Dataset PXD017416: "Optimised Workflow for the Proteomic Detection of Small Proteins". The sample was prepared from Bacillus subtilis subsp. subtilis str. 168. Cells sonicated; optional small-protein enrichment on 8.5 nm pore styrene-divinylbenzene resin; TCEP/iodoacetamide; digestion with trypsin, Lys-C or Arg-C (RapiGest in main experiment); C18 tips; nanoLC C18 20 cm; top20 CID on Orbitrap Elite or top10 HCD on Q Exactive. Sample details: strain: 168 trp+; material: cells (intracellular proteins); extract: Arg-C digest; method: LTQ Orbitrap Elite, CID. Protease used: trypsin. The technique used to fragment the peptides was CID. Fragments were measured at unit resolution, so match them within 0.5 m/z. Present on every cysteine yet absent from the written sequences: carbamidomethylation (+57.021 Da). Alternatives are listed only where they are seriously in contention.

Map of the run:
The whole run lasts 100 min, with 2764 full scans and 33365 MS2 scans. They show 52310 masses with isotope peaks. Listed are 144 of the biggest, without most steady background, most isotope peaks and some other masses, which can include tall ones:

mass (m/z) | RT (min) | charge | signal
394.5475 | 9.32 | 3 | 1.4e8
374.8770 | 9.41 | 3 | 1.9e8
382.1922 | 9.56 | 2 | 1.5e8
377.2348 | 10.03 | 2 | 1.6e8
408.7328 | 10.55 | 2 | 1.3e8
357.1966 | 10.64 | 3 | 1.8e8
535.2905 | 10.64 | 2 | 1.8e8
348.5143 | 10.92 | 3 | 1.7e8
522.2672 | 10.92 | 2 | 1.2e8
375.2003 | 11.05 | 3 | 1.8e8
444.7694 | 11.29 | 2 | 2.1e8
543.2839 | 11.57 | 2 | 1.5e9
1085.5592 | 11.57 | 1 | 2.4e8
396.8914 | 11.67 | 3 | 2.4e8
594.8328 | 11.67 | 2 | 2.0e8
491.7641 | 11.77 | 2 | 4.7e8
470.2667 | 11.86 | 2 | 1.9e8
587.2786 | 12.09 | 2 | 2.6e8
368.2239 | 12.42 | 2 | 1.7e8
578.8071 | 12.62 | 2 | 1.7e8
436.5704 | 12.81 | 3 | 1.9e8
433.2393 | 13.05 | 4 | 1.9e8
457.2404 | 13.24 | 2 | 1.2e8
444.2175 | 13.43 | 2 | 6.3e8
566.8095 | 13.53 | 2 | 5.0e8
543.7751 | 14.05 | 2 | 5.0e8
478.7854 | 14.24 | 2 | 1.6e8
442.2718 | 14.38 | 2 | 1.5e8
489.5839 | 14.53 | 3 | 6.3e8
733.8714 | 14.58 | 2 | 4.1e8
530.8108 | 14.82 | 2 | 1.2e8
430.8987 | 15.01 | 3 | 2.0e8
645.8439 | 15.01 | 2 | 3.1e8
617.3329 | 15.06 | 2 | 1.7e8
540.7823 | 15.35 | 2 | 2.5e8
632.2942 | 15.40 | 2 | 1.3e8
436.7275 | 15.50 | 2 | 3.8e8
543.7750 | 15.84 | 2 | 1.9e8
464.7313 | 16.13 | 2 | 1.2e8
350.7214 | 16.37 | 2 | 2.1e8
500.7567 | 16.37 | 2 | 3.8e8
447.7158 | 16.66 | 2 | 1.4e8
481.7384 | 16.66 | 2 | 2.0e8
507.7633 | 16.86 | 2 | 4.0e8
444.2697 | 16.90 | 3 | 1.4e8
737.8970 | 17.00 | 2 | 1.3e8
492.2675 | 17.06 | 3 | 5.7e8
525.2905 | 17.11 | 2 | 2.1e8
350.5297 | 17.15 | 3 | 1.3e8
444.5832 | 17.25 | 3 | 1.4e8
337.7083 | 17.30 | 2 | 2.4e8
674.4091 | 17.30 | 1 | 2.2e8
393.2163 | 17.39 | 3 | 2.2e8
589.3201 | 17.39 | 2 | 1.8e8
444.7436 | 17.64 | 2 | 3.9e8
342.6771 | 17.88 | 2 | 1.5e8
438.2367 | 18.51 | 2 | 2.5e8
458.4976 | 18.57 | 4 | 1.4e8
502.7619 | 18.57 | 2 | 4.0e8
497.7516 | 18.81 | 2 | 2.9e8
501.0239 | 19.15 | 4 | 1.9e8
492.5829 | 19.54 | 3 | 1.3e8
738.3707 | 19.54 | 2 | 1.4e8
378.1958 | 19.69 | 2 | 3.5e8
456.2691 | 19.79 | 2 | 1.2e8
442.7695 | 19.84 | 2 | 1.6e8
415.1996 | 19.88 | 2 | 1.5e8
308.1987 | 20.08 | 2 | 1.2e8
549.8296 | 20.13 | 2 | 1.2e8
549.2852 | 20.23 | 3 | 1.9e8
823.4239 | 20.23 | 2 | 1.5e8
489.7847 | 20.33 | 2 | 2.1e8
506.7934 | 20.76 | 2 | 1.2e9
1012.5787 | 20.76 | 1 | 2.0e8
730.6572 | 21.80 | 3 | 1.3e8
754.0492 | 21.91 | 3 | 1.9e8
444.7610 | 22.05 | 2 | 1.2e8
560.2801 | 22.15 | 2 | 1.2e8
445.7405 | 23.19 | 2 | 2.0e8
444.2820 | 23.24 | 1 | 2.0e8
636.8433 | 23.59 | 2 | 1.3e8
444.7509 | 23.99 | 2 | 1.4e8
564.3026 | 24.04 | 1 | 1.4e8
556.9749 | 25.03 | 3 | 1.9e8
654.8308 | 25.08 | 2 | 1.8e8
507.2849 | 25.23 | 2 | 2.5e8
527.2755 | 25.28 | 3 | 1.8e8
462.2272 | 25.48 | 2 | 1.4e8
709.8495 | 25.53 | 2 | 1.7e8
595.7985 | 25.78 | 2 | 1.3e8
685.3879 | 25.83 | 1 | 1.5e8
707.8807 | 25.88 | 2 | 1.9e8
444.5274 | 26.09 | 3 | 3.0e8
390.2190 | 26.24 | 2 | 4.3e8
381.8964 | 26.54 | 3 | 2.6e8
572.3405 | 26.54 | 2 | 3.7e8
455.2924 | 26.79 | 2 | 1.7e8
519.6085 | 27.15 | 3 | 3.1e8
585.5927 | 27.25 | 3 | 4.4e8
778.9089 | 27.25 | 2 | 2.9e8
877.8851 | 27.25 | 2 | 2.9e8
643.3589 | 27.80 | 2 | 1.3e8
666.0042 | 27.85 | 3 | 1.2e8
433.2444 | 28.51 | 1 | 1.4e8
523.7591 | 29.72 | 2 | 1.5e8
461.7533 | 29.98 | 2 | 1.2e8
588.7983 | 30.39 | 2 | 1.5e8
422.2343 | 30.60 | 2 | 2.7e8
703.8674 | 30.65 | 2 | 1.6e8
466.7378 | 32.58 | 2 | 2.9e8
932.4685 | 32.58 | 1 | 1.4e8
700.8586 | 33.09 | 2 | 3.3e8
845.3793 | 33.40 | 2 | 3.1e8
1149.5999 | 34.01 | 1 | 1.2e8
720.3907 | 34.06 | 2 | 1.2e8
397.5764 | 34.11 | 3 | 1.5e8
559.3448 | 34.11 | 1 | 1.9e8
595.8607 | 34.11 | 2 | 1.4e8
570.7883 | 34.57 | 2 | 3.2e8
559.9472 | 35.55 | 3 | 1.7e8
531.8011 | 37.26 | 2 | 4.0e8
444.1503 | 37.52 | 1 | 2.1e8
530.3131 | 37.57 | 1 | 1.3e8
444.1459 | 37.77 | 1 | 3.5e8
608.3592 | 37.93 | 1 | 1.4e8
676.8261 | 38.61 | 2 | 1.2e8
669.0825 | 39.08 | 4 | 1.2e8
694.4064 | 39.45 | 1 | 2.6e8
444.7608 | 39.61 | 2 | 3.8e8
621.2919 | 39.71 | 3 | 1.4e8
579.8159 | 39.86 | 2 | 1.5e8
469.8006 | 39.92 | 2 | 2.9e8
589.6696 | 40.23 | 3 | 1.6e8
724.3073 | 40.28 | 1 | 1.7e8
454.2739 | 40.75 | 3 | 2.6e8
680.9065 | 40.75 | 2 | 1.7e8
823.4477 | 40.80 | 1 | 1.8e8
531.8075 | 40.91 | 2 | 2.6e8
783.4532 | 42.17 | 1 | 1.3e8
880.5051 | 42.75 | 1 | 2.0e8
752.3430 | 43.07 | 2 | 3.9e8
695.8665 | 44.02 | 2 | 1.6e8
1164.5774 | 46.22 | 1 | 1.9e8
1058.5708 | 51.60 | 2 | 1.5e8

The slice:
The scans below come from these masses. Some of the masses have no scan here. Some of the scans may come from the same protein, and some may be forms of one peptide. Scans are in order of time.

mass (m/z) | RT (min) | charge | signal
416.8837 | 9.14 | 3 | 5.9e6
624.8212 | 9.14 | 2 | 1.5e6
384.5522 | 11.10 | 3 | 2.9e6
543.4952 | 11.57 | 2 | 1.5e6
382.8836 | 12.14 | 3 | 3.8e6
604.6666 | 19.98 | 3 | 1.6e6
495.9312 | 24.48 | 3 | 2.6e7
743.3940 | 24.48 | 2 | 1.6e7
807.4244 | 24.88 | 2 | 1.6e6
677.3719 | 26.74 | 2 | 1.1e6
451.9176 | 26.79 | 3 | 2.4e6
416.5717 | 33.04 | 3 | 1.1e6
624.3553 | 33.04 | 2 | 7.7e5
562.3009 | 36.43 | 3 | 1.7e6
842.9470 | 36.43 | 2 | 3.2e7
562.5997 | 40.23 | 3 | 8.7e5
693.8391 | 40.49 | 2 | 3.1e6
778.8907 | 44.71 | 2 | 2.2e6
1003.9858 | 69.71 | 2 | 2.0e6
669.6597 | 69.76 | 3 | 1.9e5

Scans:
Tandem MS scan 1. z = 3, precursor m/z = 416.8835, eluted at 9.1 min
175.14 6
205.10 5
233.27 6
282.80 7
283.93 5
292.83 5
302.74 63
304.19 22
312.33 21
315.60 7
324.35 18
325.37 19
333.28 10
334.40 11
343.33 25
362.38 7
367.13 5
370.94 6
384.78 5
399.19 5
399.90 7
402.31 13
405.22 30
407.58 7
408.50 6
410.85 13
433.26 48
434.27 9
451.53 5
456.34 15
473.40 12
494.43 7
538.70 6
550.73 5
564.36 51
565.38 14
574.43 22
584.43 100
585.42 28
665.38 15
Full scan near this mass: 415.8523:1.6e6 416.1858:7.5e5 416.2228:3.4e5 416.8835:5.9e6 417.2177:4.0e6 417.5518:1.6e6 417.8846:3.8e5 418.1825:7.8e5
Annotated peaks:
- y1, 175.14
- y4++, 282.80
- b5++, 292.83
- y2, 304.19
- y5-H2O++, 324.35
- y5++, 333.28
- b6-H2O++, 334.40
- b6++, 343.33
- y3, 433.26
- y3 iso1, 434.27
- b4, 456.34
- b8++, 473.40
- y4, 564.36
- y4 iso1, 565.38
- b5, 584.43
- b5 iso1, 585.42
- y5, 665.38
Peptide candidates:
1) LRGEKTMEER [99%]
From: Small ribosomal subunit protein uS7 (rpsG, P21469)

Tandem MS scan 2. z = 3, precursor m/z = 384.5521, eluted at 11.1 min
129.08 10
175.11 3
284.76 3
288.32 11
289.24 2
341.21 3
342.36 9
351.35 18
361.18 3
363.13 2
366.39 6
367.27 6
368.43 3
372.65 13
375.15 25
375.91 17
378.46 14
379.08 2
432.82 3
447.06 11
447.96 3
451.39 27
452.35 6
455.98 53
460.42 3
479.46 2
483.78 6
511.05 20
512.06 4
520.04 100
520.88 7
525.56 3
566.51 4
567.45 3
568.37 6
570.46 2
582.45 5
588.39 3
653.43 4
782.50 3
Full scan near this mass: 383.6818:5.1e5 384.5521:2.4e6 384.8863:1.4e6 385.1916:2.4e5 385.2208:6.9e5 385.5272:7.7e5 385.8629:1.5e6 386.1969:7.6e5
Annotated peaks:
- y1, 175.11
- y2, 288.32
- a3 or b6-H2O++, 342.36
- b6++, 351.35
- b7++, 432.82
- y7-H2O++, 447.06
- y3, 451.39
- y3 iso1, 452.35
- y7++, 455.98
- y8-H2O++, 511.05
- y8++, 520.04
- y4, 566.51
- y5, 653.43
- y6, 782.50
Peptide candidates:
1) IKKESDYLR [99%]
From: Sulfite reductase [NADPH] hemoprotein beta-component (cysI, O32213)

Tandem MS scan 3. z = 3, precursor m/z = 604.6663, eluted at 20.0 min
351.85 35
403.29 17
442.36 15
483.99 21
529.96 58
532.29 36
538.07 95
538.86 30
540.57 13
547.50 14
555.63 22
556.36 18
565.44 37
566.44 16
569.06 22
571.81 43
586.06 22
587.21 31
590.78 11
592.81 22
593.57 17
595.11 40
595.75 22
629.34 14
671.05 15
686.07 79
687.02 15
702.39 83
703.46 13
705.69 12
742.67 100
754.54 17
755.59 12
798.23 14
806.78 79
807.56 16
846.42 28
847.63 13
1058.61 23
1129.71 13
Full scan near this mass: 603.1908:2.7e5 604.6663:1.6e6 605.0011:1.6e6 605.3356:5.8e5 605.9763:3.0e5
Annotated peaks:
- y6++, 351.85
- y3, 403.29
- b4, 442.36
- b9++, 483.99
- y10++, 529.96
- y15+++, 538.07
- y11++, 565.44
- y16+++, 571.81
- y12++, 629.34
- y13++, 686.07
- y6, 702.39
- y6 iso1, 703.46
- b14++, 705.69
- y14++, 742.67
- b7, 754.54
- y15++, 806.78
- y8, 846.42
- y10, 1058.61
- y11, 1129.71
Peptide candidates:
1) VTKILKAPDGSPSDVER [99%]
From: Sulfite reductase [NADPH] hemoprotein beta-component (cysI, O32213)

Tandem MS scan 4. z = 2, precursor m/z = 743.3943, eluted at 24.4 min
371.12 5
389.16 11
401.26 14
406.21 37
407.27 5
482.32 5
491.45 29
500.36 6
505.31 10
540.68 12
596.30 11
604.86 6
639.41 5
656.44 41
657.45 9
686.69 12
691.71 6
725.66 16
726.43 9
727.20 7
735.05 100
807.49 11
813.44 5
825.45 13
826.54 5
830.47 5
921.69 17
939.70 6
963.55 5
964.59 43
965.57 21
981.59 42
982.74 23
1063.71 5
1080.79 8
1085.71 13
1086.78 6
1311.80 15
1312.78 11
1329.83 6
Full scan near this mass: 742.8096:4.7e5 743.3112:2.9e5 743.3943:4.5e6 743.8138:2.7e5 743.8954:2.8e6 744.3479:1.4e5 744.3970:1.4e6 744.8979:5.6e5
Annotated peaks:
- b3-NH3, 389.16
- y3, 401.26
- b3, 406.21
- b3 iso1, 407.27
- y8-H2O++, 482.32
- y8++, 491.45
- b4, 505.31
- y10++, 604.86
- y5-NH3, 639.41
- y5, 656.44
- y5 iso1, 657.45
- y11++, 686.69
- b7-NH3, 813.44
- b7, 830.47
- y8-H2O, 963.55
- y8-NH3, 964.59
- y8-NH3 iso1, 965.57
- y8, 981.59
- y8 iso1, 982.74
- y9-NH3, 1063.71
- y9, 1080.79
- b9, 1085.71
- b9 iso1, 1086.78
- b11, 1311.80
- b11 iso1, 1312.78
Peptide candidates:
1) NYQVPVEVRPER [99%]
From: Small ribosomal subunit protein uS7 (rpsG, P21469)

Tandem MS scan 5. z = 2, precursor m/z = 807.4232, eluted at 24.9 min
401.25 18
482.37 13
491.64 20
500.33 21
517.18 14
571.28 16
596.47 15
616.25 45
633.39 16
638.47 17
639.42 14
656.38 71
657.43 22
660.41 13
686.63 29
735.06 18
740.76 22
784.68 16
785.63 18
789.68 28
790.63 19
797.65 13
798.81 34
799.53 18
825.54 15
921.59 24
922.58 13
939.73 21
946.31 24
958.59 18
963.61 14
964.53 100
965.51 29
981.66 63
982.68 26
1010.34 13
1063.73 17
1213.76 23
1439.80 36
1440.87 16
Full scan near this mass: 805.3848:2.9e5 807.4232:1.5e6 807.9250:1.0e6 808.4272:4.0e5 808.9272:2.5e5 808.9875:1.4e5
Relative to scan 4, the neutral mass is about 128.06 Da heavier. The peaks in common include that scan's y3, y5, y8, y8++ and y11++. Shifted by that mass: scan 4's b4 to 633.39 (b6 here), b7 to 958.59 (b9 here), b9 to 1213.76 (b11 here), b11 to 1439.80 (b13 here).
Annotated peaks:
- y3, 401.25
- y8-H2O++, 482.37
- y8++, 491.64
- b5-NH3, 517.18
- b6-NH3, 616.25
- b6, 633.39
- y5-H2O, 638.47
- y5, 656.38
- y5 iso1, 657.43
- y11++, 686.63
- y6, 785.63
- p-H2O++, 798.81
- b9, 958.59
- y8-H2O, 963.61
- y8, 981.66
- y8 iso1, 982.68
- y9-NH3, 1063.73
- b11, 1213.76
- b13, 1439.80
- b13 iso1, 1440.87
Peptide candidates:
1) GANYQVPVEVRPER [90%]
From: Small ribosomal subunit protein uS7 (rpsG, P21469)

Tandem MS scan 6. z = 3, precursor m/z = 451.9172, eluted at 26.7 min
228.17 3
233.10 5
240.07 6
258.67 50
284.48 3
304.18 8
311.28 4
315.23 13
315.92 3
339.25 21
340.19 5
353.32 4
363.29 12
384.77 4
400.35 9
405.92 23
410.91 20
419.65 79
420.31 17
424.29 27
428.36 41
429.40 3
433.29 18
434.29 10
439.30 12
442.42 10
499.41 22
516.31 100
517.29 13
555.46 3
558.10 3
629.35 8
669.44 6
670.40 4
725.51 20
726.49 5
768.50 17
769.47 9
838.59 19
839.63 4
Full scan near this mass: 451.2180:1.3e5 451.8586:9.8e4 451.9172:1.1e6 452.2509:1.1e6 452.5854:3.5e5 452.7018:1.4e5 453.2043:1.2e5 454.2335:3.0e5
Annotated peaks:
- b2, 228.17
- y4++, 258.67
- y2, 304.18
- y5++, 315.23
- b7++, 363.29
- b8-H2O++, 410.91
- y7++, 428.36
- b5, 499.41
- y4, 516.31
- y4 iso1, 517.29
- y5, 629.35
- b7, 725.51
- b7 iso1, 726.49
- b8, 838.59
- b8 iso1, 839.63
Peptide candidates:
1) VKASIPELPDER [99%]
From: Aspartyl/glutamyl-tRNA(Asn/Gln) amidotransferase subunit B (gatB, O30509)

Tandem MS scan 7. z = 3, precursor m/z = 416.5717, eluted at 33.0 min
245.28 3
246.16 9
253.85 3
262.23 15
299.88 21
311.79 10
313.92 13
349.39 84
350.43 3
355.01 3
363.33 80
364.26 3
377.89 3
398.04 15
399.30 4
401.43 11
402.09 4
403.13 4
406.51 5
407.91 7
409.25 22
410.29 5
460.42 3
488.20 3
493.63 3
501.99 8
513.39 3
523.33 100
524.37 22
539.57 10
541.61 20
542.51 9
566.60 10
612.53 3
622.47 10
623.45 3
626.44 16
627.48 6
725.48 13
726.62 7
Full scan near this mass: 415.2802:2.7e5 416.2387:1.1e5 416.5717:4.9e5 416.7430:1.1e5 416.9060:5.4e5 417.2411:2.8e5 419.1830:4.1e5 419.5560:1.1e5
Annotated peaks:
- y2, 246.16
- y4++, 262.23
- y5++, 311.79
- b5++, 313.92
- b6++, 363.33
- y3, 409.25
- y3 iso1, 410.29
- b8++, 501.99
- b4, 513.39
- y4, 523.33
- y4 iso1, 524.37
- y8++, 539.57
- y5, 622.47
- y5 iso1, 623.45
- b5, 626.44
- b5 iso1, 627.48
- b6, 725.48
- b6 iso1, 726.62
Peptide candidates:
1) GLRWLVNYAR [99%]
From: Small ribosomal subunit protein uS7 (rpsG, P21469)

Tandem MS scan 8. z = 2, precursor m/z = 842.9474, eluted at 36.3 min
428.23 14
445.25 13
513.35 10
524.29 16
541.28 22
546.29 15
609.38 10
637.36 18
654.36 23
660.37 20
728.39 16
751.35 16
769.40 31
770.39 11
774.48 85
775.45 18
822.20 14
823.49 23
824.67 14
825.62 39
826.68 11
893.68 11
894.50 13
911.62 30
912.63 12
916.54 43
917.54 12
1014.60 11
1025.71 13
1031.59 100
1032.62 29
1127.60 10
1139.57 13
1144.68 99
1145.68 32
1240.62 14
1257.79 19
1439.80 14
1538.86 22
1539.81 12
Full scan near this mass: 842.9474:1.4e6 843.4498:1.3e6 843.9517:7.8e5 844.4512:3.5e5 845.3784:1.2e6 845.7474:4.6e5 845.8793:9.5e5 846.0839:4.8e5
Annotated peaks:
- b4, 428.23
- y5, 445.25
- a5, 513.35
- b5-NH3, 524.29
- b5, 541.28
- y6, 546.29
- b6-NH3, 637.36
- b6, 654.36
- y7, 660.37
- b7-H2O or y15++, 751.35
- b7, 769.40
- b7 iso1, 770.39
- y8, 774.48
- y8 iso1, 775.45
- b8-NH3, 823.49
- b8-NH3 iso1, 824.67
- b9-H2O, 893.68
- b9-NH3, 894.50
- b9, 911.62
- b9 iso1, 912.63
- y10, 916.54
- y10 iso1, 917.54
- y11-NH3, 1014.60
- b10, 1025.71
- y11, 1031.59
- y11 iso1, 1032.62
- y12-NH3, 1127.60
- b11, 1139.57
- y12, 1144.68
- y12 iso1, 1145.68
- b12, 1240.62
- y13, 1257.79
- b15, 1439.80
- b16, 1538.86
- b16 iso1, 1539.81
Peptide candidates:
1) LANEILDAANNTGAAVK [99%]
From: Small ribosomal subunit protein uS7 (rpsG, P21469)

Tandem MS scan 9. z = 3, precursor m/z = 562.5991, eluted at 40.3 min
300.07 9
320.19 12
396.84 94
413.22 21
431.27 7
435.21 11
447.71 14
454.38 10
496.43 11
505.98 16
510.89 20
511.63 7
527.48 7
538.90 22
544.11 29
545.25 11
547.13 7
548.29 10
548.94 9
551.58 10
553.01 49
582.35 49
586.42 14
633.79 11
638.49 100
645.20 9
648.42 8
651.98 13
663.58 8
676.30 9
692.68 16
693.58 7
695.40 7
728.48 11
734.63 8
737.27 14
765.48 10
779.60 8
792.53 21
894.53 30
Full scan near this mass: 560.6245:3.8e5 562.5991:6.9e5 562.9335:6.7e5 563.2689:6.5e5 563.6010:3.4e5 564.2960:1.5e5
Annotated peaks:
- y6++, 396.84
- y3, 435.21
- b8++, 447.71
- y7++, 454.38
- b9++, 496.43
- b10++, 553.01
- y4, 582.35
- b6, 648.42
- y5, 695.40
- y12++, 734.63
- b7, 779.60
- y6, 792.53
- b8, 894.53
Peptide candidates:
1) AFKSVDMDPIFMER [99%]
From: Glutamate-1-semialdehyde 2,1-aminomutase (hemL, P30949)

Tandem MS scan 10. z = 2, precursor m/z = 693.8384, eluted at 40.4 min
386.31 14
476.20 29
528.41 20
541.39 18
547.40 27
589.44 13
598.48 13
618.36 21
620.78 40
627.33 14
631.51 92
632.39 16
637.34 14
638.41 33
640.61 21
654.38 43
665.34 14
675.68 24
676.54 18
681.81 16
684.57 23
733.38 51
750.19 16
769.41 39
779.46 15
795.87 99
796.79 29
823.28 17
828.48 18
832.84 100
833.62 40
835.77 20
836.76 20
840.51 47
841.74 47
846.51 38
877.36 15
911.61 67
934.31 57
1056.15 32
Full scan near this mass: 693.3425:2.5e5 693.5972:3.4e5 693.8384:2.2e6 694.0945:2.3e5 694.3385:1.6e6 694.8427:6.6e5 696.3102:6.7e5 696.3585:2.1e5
Compared with scan 8, the neutral mass is about 298.22 Da lighter. Recurring here: scan 8's b5, b6, b7 and b9. Shifted by that mass: scan 8's y8 to 476.20 (y5 here), y10 to 618.36 (y7 here), y11 to 733.38 (y8 here), y12 to 846.51 (y9 here).
Annotated peaks:
- y5, 476.20
- b5, 541.39
- y6, 547.40
- y7, 618.36
- b6-NH3, 637.34
- b6, 654.38
- y8, 733.38
- b7, 769.41
- y9-H2O, 828.48
- b8, 840.51
- y9, 846.51
- b9, 911.61
Peptide candidates:
1) LANEILDAANNTGA [90%]
From: Small ribosomal subunit protein uS7 (rpsG, P21469)

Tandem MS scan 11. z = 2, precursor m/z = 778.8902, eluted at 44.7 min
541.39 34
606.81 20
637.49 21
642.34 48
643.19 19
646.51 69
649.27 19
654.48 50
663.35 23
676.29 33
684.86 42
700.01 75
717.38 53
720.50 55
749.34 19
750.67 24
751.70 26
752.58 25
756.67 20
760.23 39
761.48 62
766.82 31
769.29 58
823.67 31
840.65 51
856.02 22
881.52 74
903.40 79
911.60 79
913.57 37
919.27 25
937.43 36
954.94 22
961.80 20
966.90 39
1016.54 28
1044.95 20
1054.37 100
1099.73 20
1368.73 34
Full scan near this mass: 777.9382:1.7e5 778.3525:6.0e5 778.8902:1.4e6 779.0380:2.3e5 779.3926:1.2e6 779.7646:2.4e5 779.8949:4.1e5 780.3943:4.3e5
Against scan 8, the neutral mass is about 128.11 Da lighter. Recurring here: scan 8's b5, b6 and b9. Shifted by that mass: that scan's y8 to 646.51 (y7 here), y11 to 903.40 (y10 here), y12 to 1016.54 (y11 here).
Annotated peaks:
- b5, 541.39
- b6-NH3, 637.49
- y7, 646.51
- b6, 654.48
- y8, 717.38
- b8, 840.65
- y10, 903.40
- b9, 911.60
- y11, 1016.54
- b14, 1368.73
Peptide candidates:
1) LANEILDAANNTGAAV [90%]
From: Small ribosomal subunit protein uS7 (rpsG, P21469)

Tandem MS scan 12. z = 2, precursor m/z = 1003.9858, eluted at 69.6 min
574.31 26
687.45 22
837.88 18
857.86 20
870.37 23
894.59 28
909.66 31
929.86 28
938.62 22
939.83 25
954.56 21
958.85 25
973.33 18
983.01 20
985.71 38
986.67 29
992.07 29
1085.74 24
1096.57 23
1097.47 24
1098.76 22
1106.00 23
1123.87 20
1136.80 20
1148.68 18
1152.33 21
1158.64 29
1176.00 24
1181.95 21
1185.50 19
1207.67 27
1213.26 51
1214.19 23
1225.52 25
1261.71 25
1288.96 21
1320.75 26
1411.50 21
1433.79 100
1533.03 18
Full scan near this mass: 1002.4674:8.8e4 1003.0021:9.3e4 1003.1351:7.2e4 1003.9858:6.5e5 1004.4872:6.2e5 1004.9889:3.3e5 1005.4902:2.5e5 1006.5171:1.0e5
Annotated peaks:
- y6, 574.31
- y7, 687.45
- b8, 909.66
- y11, 1098.76
- b11, 1207.67
- y12, 1261.71
- b12, 1320.75
- b13, 1433.79
Peptide candidates:
1) GCNAEDVYNLALITAAQAL [90%]
From: Phosphate acetyltransferase (pta, P39646)

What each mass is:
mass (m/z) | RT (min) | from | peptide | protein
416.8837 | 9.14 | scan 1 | LRGEKTMEER | rpsG
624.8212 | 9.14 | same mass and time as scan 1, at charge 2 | LRGEKTMEER | rpsG
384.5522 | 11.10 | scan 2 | IKKESDYLR | cysI
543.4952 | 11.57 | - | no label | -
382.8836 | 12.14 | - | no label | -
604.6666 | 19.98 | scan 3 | VTKILKAPDGSPSDVER | cysI
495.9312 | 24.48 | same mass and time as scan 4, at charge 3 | NYQVPVEVRPER | rpsG
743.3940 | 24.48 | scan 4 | NYQVPVEVRPER | rpsG
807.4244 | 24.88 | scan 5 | GANYQVPVEVRPER | rpsG
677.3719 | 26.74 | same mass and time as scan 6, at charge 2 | VKASIPELPDER | gatB
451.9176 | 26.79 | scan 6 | VKASIPELPDER | gatB
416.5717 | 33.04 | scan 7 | GLRWLVNYAR | rpsG
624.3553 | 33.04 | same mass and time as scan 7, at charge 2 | GLRWLVNYAR | rpsG
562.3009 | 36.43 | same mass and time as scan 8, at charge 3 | LANEILDAANNTGAAVK | rpsG
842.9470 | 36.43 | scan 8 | LANEILDAANNTGAAVK | rpsG
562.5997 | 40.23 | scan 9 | AFKSVDMDPIFMER | hemL
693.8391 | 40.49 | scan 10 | LANEILDAANNTGA | rpsG
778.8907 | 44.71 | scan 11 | LANEILDAANNTGAAV | rpsG
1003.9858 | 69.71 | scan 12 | GCNAEDVYNLALITAAQAL | pta
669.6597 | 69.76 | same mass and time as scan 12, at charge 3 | GCNAEDVYNLALITAAQAL | pta

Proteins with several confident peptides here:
- Scans 1, 4, 5, 7, 8, 10 and 11: 7 peptides of Small ribosomal subunit protein uS7 (rpsG, P21469). These scans cover residues 82-95 and 100-136 of its 156 residues.
- Scans 2 and 3: 2 peptides of Sulfite reductase [NADPH] hemoprotein beta-component (cysI, O32213). These scans cover residues 2-27 of its 571 residues.